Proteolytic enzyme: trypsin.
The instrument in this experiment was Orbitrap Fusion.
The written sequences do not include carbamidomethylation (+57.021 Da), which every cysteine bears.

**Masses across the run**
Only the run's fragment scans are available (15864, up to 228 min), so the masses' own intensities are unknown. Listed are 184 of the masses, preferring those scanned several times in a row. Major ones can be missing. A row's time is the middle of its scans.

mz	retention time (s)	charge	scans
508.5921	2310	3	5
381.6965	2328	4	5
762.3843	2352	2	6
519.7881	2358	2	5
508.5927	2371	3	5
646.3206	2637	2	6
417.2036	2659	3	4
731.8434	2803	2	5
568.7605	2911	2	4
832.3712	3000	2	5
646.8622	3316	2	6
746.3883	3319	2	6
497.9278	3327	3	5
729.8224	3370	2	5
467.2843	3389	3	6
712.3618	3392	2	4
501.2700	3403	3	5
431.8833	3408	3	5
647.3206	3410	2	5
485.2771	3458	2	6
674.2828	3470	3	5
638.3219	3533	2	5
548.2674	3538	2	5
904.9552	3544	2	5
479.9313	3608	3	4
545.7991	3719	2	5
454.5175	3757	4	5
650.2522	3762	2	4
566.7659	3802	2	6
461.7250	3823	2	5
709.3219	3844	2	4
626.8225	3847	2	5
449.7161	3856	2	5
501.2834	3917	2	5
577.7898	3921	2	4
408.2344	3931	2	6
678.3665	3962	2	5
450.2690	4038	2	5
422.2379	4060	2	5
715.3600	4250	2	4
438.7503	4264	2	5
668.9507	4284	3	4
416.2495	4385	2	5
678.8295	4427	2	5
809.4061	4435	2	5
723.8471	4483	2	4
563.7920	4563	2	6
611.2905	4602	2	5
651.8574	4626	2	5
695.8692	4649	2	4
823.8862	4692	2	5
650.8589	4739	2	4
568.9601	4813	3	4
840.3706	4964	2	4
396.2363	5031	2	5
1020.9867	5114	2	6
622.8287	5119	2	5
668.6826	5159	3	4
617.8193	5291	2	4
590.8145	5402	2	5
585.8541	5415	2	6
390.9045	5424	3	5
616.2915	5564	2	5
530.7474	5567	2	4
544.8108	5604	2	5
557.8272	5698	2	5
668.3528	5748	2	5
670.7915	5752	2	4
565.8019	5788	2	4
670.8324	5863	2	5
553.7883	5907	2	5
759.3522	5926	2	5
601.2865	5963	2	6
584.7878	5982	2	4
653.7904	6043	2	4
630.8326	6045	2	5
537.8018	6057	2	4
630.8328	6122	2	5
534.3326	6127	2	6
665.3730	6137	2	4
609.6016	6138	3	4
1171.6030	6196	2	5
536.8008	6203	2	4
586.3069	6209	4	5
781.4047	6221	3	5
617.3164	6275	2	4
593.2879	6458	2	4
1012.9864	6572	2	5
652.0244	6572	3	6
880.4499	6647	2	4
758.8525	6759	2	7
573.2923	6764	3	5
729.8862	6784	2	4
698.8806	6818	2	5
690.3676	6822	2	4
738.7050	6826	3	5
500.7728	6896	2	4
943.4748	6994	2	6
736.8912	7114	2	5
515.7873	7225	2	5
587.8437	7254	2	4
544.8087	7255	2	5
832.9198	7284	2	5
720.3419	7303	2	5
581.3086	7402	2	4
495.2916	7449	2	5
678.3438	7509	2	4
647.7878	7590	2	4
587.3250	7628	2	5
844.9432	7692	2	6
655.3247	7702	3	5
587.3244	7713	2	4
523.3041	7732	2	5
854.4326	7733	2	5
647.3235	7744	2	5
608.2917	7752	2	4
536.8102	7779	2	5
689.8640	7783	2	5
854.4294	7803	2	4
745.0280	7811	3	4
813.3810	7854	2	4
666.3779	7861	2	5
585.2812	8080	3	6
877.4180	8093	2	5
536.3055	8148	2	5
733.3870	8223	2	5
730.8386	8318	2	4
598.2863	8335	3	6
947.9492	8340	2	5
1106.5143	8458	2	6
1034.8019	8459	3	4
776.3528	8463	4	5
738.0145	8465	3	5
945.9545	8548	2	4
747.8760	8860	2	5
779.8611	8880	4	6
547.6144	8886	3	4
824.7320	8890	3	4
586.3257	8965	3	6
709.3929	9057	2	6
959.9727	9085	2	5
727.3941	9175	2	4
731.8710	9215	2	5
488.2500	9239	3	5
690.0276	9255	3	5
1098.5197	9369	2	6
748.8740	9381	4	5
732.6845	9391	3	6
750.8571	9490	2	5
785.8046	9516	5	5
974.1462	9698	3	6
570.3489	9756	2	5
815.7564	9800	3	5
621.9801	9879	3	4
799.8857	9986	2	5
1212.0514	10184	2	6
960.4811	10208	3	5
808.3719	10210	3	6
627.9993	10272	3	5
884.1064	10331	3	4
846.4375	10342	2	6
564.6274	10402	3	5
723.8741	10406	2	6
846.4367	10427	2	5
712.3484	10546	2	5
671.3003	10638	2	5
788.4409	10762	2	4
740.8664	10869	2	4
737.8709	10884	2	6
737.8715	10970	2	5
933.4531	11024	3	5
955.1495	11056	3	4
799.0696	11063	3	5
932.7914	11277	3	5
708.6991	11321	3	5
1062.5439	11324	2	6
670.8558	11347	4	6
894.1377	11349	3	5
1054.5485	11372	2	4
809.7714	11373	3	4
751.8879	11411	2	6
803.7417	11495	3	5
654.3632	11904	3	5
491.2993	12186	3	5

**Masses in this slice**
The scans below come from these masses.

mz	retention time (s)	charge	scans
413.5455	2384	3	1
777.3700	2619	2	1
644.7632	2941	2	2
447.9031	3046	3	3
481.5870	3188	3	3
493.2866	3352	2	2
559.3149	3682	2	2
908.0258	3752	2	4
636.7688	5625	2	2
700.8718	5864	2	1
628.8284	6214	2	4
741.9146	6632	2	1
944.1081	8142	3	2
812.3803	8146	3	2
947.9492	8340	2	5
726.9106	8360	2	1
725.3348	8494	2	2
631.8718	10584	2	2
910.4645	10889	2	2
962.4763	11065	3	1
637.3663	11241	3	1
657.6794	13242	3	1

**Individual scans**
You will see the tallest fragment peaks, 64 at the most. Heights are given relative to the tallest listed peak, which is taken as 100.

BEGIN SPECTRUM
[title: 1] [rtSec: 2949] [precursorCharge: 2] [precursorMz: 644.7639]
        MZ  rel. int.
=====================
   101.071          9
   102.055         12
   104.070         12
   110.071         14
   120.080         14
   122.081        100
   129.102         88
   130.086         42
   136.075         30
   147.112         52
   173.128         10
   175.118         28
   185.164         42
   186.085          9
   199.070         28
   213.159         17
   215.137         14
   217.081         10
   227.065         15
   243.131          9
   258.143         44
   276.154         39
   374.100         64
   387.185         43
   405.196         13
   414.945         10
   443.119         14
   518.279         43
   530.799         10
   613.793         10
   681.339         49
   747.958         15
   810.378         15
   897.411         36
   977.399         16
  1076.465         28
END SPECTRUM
Suggested sequence: EDM(ox)SEYLEEK, probability 0.99
Explained peaks:
a1 102.055
y1-18 129.102
y1-17 130.086
Y immonium 136.075
y1 147.112
LE-28 internal 215.137
a2 217.081
b2-18 227.065
LE internal 243.131
y2-18 258.143
y2 276.154
b3-18 374.100
y3-18 387.185
y3 405.196
y4 518.279
y5 681.339
y6 810.378
y7 897.411

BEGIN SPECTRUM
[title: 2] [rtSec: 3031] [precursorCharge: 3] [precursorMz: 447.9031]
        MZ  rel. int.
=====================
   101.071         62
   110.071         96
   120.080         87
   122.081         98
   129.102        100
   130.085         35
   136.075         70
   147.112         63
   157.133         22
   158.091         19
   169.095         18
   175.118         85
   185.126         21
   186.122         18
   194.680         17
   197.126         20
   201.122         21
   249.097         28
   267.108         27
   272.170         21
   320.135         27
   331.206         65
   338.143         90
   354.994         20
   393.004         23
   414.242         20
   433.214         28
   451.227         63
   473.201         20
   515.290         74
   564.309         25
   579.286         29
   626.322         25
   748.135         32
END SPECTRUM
Suggested sequence: no confident match

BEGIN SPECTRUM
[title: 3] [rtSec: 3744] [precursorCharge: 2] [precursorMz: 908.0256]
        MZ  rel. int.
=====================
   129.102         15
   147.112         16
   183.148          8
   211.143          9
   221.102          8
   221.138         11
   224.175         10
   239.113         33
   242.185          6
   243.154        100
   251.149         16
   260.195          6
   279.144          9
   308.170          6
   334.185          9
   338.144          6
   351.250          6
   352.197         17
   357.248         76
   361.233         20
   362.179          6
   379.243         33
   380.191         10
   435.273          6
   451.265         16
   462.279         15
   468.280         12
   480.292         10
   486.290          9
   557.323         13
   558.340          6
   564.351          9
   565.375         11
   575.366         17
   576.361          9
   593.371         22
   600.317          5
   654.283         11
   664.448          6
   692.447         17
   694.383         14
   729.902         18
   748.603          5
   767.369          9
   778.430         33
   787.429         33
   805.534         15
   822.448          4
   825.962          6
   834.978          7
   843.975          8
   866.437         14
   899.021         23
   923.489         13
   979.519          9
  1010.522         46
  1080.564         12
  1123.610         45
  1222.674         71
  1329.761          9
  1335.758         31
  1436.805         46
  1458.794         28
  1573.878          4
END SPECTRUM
Suggested sequence: unidentified

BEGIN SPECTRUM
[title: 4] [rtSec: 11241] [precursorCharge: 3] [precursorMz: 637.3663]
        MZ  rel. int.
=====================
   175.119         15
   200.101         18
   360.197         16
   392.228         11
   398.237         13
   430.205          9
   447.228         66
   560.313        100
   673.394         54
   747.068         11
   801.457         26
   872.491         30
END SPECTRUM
Suggested sequence: VGLAGVGTVGGGIAQILSGQR, probability 0.90
Explained peaks:
y1 175.119
AQ internal 200.101
y3 360.197
y7-18^2+ 392.228
b5 398.237
y4-17 430.205
y4 447.228
y5 560.313
y6 673.394
y7 801.457
y8 872.491

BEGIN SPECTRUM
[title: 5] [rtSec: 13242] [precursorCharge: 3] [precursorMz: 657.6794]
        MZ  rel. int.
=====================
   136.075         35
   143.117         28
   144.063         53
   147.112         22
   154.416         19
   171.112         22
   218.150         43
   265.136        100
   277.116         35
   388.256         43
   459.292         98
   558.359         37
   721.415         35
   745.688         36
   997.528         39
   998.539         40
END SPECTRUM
Suggested sequence: GLQNFVESVFEYVAGIAK, probability 0.90
Explained peaks:
Y immonium 136.075
a2 143.117
y1 147.112
b2 171.112
y2 218.150
FE internal 277.116
y4 388.256
y5 459.292
y6 558.359
y7 721.415
y9 997.528
y9 isotope 998.539

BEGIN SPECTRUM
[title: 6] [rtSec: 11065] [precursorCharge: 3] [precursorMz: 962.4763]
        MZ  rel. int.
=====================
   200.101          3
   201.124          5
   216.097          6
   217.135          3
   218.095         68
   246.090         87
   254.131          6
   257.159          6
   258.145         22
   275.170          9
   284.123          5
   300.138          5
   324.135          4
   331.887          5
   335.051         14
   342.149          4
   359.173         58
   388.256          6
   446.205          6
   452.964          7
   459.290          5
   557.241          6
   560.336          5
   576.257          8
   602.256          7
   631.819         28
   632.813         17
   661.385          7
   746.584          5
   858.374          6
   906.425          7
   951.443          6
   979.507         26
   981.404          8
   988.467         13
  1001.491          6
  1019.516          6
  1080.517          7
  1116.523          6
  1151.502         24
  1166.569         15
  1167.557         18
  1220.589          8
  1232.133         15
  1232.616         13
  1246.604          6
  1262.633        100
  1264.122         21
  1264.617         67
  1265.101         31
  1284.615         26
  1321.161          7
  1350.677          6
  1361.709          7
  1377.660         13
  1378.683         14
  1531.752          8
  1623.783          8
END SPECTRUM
Suggested sequence: NMISGAAQADVALLM(ox)VPADGNFTTAIQK plus a sodium ion in place of a proton (+21.982 Da), site not determined, probability 0.90
Explained peaks:
AQ internal 200.101
IS internal 201.124
SGA internal 216.097
a2 218.095
b2 246.090
y2-18 257.159
y2-17 258.145
y2 275.170
PAD internal 284.123
b3-17 342.149
b3 359.173
y3 388.256
b4 446.205
y4 459.290
b6-17 557.241
y5 560.336
PADGNF internal 602.256
y12^2+ 631.819
y6 661.385
y9 979.507
b10 981.404
b12 1151.502
y12 1262.633
y25^2+ 1264.122
y13 1361.709
b16 1623.783

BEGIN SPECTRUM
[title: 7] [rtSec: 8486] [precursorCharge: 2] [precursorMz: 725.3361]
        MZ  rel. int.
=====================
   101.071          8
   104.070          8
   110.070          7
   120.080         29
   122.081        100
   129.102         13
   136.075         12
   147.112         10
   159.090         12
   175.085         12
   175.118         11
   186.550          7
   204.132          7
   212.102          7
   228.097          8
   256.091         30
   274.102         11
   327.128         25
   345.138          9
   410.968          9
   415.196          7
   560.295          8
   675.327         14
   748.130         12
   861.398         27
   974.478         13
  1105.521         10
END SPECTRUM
Suggested sequence: DGTAMLWDLNEGK, probability 0.99
Explained peaks:
y1-18 129.102
y1 147.112
W immonium 159.090
y2 204.132
b3-18 256.091
b3 274.102
b4-18 327.128
b4 345.138
LWD internal 415.196
y5 560.295
y6 675.327
y7 861.398
y8 974.478
y9 1105.521

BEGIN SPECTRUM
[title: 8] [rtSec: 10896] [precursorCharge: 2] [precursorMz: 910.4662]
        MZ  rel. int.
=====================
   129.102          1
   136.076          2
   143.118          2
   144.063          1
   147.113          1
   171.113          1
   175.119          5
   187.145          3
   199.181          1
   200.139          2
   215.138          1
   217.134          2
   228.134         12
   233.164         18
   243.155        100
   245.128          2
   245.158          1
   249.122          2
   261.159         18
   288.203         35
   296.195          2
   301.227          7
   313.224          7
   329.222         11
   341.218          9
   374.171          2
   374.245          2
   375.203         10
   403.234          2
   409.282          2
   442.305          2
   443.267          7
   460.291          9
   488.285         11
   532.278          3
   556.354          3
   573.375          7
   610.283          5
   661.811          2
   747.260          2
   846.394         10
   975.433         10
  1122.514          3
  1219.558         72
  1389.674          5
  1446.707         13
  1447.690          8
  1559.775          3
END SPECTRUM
Suggested sequence: LFLGGLPFEANEEDIR, probability 0.99
Explained peaks:
LG-28 internal 143.118
LG internal 171.113
y1 175.119
PF-28 internal 217.134
LGG internal 228.134
a2 233.164
PF internal 245.128
b2 261.159
y2 288.203
LGGL internal 341.218
PFE internal 374.171
b3 374.245
FLGG internal 375.203
y3 403.234
a5 460.291
b5 488.285
y4 532.278
y10^2+ 610.283
y7 846.394
y8 975.433
y9 1122.514
y10 1219.558
y12 1389.674
y13 1446.707
y14 1559.775

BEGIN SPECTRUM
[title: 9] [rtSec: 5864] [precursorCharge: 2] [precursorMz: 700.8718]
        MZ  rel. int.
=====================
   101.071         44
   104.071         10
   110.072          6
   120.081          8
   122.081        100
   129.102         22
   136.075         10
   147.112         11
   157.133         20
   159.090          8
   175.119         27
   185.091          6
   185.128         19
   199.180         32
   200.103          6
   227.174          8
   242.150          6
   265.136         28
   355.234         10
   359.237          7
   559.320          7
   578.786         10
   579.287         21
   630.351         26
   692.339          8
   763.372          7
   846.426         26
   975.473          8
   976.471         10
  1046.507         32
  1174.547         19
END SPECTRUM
Suggested sequence: LLQAESEAAEAIR, probability 0.99
Explained peaks:
Q immonium 101.071
AI-28 internal 157.133
y1 175.119
AI internal 185.128
a2 199.180
QA internal 200.103
b2 227.174
LQ internal 242.150
b3 355.234
y3 359.237
y5 559.320
y11-18^2+ 578.786
y11-17^2+ 579.287
y6 630.351
y8 846.426
y9 975.473
y10 1046.507
y11 1174.547

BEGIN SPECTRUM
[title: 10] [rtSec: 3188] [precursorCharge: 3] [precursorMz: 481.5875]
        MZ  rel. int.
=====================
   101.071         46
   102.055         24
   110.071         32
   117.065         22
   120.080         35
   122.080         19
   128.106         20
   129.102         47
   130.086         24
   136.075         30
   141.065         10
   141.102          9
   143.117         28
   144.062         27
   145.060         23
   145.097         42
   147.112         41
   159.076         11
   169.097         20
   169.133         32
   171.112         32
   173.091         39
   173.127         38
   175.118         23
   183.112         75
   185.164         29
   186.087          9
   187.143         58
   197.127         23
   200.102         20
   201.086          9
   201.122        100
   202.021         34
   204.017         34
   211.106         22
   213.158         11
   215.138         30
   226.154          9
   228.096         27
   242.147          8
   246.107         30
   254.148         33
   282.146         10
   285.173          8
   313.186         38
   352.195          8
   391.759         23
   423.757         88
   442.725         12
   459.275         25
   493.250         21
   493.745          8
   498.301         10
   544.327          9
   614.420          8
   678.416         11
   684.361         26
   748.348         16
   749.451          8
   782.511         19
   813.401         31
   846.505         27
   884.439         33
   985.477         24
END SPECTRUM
Suggested sequence: SGTIVTAEDAHTIK, probability 0.99
Explained peaks:
E immonium 102.055
H immonium 110.071
a2 117.065
y1-18 129.102
y1-17 130.086
b2 145.060
y1 147.112
b3-18 228.096
b3 246.107
y5^2+ 285.173
HTI internal 352.195
y8^2+ 442.725
y9^2+ 493.250
y4 498.301
y6 684.361
y7 813.401
y8 884.439
y9 985.477

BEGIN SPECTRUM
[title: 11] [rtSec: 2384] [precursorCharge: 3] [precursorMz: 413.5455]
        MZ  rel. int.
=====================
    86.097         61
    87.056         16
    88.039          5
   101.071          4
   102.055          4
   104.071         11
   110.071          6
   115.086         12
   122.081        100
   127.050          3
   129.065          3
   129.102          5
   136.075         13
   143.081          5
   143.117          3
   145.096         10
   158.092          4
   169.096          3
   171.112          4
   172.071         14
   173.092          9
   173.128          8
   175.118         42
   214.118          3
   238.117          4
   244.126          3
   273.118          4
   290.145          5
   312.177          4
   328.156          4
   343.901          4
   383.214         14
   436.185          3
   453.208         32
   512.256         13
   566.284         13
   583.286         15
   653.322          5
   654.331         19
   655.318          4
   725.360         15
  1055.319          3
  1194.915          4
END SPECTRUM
Suggested sequence: NGGLTAAAAEAHR, probability 0.99
Explained peaks:
L/I immonium 86.097
a1 87.056
E immonium 102.055
H immonium 110.071
AA-28 internal 115.086
AA internal 143.081
GL-28 internal 143.117
TA-28 internal 145.096
y1-17 158.092
GL internal 171.112
b2 172.071
TA internal 173.092
y1 175.118
AAA internal 214.118
y2 312.177
y3 383.214
y4 512.256
y5 583.286
y6 654.331
y7 725.360

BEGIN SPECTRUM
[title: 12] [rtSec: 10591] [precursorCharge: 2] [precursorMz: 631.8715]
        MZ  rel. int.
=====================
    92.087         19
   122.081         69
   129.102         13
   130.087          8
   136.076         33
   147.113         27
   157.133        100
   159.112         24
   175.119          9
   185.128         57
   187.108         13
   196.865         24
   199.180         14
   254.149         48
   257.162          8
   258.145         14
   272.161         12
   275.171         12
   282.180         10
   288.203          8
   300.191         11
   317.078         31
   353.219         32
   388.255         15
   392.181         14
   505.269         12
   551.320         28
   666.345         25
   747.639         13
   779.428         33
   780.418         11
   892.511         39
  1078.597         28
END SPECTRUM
Suggested sequence: ALSVLLDYLQK, probability 0.99
Explained peaks:
y1-18 129.102
y1-17 130.087
Y immonium 136.076
y1 147.113
a2 157.133
SV-28 internal 159.112
b2 185.128
SV internal 187.108
b3-18 254.149
y2-18 257.162
y2-17 258.145
b3 272.161
y2 275.171
LSV-18 internal 282.180
LSV internal 300.191
b4-18 353.219
y3 388.255
LDY internal 392.181
y4 551.320
y5 666.345
y6 779.428
y7 892.511

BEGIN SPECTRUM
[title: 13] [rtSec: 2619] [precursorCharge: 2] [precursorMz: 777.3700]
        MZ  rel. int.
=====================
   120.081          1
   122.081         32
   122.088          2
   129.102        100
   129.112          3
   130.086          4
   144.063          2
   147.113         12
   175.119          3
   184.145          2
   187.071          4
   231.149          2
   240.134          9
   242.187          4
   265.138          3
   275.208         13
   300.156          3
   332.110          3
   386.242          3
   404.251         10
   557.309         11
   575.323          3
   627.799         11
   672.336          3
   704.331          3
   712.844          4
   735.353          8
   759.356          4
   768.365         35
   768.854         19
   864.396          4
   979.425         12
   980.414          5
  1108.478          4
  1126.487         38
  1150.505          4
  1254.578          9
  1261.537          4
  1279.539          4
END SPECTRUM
Suggested sequence: EGLKFDESEDEKK, probability 0.99
Explained peaks:
F immonium 120.081
y1-18 129.102
y1-17 130.086
y1 147.113
b2 187.071
LK internal 242.187
y2 275.208
b3 300.156
DES internal 332.110
y3-18 386.242
y3 404.251
b5-18 557.309
b5 575.323
y10^2+ 627.799
b6-18 672.336
b12^2+ 704.331
y12^2+ 712.844
y6 735.353
prec-18^2+ 768.365
prec-17^2+ 768.854
y7 864.396
y8 979.425
y9-18 1108.478
y9 1126.487
b10 1150.505
y10 1254.578
b11-18 1261.537
b11 1279.539

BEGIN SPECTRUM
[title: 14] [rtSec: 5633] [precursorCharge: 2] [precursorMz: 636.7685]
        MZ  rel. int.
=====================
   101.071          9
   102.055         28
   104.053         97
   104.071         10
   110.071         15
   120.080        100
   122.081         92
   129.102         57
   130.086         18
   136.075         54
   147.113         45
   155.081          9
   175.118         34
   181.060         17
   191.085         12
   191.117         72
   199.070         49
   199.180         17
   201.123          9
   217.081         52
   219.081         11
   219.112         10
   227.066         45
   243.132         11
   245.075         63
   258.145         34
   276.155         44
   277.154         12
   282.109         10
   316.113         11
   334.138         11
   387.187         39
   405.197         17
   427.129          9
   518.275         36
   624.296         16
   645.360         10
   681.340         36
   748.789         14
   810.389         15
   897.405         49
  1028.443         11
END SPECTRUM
Compared with scan 1, the neutral mass is about 15.99 Da lighter. Recurring here: scan 1's y1, y2, y3, y4, y5, y6 and y7.
Suggested sequence: EDMSEYLEEK, probability 0.99
Explained peaks:
a1 102.055
M immonium 104.053
y1-18 129.102
y1-17 130.086
Y immonium 136.075
y1 147.113
a2 217.081
b2-18 227.066
LE internal 243.132
b2 245.075
y2-18 258.145
y2 276.155
YL internal 277.154
y3-18 387.187
y3 405.197
y4 518.275
y5 681.340
y6 810.389
y7 897.405
y8 1028.443

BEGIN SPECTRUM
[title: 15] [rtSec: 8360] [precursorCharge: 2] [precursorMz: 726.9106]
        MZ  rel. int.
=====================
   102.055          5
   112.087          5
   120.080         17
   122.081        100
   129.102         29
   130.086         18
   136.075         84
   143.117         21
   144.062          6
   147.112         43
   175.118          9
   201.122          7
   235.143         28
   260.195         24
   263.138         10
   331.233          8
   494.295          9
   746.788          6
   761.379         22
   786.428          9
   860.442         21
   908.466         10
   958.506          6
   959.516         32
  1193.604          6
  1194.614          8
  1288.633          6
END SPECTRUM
Suggested sequence: KTVTAMDIVYALK, probability 0.90
Explained peaks:
y1-18 129.102
y1-17 130.086
Y immonium 136.075
y1 147.112
TV internal 201.122
VY-28 internal 235.143
y2 260.195
VY internal 263.138
y3 331.233
y4 494.295
b8 860.442
b9 959.516

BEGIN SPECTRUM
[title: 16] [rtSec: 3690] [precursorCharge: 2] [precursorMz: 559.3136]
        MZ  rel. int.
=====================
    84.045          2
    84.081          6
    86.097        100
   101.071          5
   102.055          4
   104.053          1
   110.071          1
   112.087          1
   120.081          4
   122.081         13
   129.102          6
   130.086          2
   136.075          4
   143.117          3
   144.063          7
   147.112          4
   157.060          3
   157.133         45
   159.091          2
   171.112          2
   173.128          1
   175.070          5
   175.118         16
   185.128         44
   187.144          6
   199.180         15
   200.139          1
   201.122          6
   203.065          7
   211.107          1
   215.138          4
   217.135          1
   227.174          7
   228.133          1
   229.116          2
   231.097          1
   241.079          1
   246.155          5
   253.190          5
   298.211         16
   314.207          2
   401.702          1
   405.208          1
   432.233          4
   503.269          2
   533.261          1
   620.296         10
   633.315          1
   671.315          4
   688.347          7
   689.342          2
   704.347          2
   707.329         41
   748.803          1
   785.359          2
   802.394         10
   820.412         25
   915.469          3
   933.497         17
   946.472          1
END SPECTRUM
Suggested sequence: AILLSSQTER, probability 0.99
Explained peaks:
E-18 immonium 84.045
L/I immonium 86.097
Q immonium 101.071
E immonium 102.055
R-17 immonium 112.087
SS-18 internal 157.060
a2 157.133
LS-28 internal 173.128
SS internal 175.070
y1 175.118
b2 185.128
IL-28 internal 199.180
LS internal 201.122
IL internal 227.174
TE internal 231.097
b3 298.211
LLS internal 314.207
y7-18^2+ 401.702
y3 405.208
y4 533.261
y5 620.296
y6 707.329
y7-18 802.394
y7 820.412
y8 933.497

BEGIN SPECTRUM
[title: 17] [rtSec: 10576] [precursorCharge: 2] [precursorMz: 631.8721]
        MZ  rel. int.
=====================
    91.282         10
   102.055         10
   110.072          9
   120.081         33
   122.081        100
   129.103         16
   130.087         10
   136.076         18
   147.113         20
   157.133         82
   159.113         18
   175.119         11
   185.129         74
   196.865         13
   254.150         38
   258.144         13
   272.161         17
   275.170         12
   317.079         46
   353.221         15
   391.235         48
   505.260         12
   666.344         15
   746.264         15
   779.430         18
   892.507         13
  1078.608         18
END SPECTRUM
The same precursor as scan 12 and at about the same time. Shared peaks include that scan's b2, b3, y1, y2, y5, y6 and y7.
Suggested sequence: ALSVLLDYLQK, probability 0.99
Explained peaks:
y1-18 129.103
y1-17 130.087
Y immonium 136.076
y1 147.113
a2 157.133
b2 185.129
b3-18 254.150
y2-17 258.144
b3 272.161
y2 275.170
b4-18 353.221
y5 666.344
y6 779.430
y7 892.507
y9 1078.608

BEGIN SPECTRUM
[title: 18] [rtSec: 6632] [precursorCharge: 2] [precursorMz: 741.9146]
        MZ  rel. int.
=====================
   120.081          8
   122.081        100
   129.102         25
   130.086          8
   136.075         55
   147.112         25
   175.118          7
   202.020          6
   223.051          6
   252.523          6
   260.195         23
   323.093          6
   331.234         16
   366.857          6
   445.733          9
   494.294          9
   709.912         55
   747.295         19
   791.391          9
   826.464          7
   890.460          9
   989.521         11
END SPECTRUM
Suggested sequence: KTVTVM(ox)DVVYALK, probability 0.99
Explained peaks:
y1-18 129.102
y1-17 130.086
Y immonium 136.075
y1 147.112
y2 260.195
y3 331.234
b8^2+ 445.733
y4 494.294
prec-64^2+ 709.912
b7 791.391
b8-64 826.464
b8 890.460
b9 989.521

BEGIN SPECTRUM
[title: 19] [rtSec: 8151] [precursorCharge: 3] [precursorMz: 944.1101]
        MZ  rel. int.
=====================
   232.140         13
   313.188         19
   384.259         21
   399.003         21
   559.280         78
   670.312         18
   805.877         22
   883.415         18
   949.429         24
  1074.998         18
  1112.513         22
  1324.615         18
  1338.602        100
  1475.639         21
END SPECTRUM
Suggested sequence: ALAGVDGVFHM(ox)AAVHPEYGFADTPEGR, probability 0.90
Explained peaks:
y2 232.140
b4 313.188
y5 559.280
y9 949.429
y10 1112.513
y12 1338.602
y13 1475.639

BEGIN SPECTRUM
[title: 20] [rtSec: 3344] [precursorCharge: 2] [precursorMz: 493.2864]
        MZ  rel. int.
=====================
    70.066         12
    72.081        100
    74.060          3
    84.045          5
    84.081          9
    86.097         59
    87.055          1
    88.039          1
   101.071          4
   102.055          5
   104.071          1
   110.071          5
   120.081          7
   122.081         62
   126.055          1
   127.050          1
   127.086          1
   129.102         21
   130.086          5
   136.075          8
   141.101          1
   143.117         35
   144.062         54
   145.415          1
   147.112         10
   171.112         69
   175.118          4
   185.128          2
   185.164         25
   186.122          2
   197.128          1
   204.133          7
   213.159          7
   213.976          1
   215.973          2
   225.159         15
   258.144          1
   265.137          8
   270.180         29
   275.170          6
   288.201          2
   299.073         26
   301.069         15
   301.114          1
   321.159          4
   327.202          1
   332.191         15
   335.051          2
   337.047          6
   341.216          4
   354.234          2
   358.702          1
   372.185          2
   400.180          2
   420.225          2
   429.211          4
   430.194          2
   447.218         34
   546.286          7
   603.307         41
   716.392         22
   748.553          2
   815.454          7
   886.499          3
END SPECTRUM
Suggested sequence: VGLIGVN(deam)GAGK, probability 0.50; or VGLLGVN(deam)GAGK, probability 0.50
The I/L forms fit the peaks equally well.
Explained peaks (top candidate):
V immonium 72.081
K-17 immonium 84.081
L/I immonium 86.097
a2 129.102
y1-17 130.086
GL-28 internal 143.117
y1 147.112
GL internal 171.112
y2-18 186.122
y2 204.133
y3-17 258.144
y6-17^2+ 265.137
b3 270.180
y3 275.170
N(deam)GAG internal 301.114
y4 332.191
GLIG internal 341.216
y8^2+ 358.702
y5-17 430.194
y5 447.218
y6 546.286
y7 603.307
y8 716.392
y10 886.499

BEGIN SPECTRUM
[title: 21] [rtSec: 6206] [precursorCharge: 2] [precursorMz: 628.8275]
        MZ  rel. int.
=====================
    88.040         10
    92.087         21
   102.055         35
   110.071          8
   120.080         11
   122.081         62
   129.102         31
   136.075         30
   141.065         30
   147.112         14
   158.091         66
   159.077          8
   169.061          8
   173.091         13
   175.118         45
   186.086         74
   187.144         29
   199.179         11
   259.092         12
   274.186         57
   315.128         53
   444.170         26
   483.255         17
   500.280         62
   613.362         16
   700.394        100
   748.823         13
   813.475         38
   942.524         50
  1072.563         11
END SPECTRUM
Suggested sequence: NAEEISIPEVR, probability 0.99
Explained peaks:
E immonium 102.055
a2 158.091
b2-17 169.061
y1 175.118
b2 186.086
EE internal 259.092
y2 274.186
b3 315.128
b4 444.170
y4-17 483.255
y4 500.280
y5 613.362
y6 700.394
y7 813.475
y8 942.524

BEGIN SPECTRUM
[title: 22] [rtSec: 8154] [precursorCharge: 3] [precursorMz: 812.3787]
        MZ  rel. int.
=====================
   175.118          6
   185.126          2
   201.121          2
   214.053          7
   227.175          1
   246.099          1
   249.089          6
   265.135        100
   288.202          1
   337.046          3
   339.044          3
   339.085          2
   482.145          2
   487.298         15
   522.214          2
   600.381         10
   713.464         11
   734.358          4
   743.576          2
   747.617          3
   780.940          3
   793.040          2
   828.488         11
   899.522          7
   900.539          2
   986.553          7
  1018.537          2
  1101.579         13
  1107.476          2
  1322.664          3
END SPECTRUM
Suggested sequence: TM(ox)PM(ox)HIADNAGYDSADLIAQLR, probability 0.99
Explained peaks:
y1 175.118
b2 249.089
y2 288.202
y4 487.298
b9^2+ 522.214
y5 600.381
y6 713.464
y7 828.488
y8 899.522
y9 986.553
y10 1101.579
b11-64 1107.476

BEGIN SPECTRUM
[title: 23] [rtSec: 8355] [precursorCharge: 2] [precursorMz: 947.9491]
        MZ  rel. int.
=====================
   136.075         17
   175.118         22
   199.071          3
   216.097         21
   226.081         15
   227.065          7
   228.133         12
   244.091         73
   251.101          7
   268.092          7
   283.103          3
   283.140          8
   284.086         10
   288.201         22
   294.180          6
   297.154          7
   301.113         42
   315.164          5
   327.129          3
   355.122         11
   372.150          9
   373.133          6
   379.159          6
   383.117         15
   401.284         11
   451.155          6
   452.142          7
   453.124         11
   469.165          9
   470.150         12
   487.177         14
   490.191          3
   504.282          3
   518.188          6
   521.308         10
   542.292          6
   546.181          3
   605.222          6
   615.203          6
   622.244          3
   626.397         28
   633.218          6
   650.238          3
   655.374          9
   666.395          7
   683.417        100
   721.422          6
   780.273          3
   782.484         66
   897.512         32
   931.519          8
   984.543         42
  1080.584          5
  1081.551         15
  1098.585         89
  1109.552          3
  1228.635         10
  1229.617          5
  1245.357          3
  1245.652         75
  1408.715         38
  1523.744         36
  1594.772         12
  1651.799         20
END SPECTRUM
Suggested sequence: unidentified

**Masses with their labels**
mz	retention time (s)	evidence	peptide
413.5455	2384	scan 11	NGGLTAAAAEAHR
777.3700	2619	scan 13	EGLKFDESEDEKK
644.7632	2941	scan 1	EDM(ox)SEYLEEK
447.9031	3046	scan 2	unknown
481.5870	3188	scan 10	SGTIVTAEDAHTIK
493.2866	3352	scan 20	VGLIGVN(deam)GAGK (I or L uncertain)
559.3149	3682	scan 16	AILLSSQTER
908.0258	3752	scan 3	unknown
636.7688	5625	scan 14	EDMSEYLEEK
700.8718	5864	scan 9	LLQAESEAAEAIR
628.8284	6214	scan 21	NAEEISIPEVR
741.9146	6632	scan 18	KTVTVM(ox)DVVYALK
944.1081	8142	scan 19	ALAGVDGVFHM(ox)AAVHPEYGFADTPEGR
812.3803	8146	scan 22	TM(ox)PM(ox)HIADNAGYDSADLIAQLR
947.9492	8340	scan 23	unknown
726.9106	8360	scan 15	KTVTAMDIVYALK
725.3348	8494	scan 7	DGTAMLWDLNEGK
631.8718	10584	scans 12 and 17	ALSVLLDYLQK
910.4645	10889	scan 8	LFLGGLPFEANEEDIR
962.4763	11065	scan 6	NMISGAAQADVALLM(ox)VPADGNFTTAIQK plus a sodium ion in place of a proton (+21.982 Da), site not determined
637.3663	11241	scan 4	VGLAGVGTVGGGIAQILSGQR
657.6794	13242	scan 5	GLQNFVESVFEYVAGIAK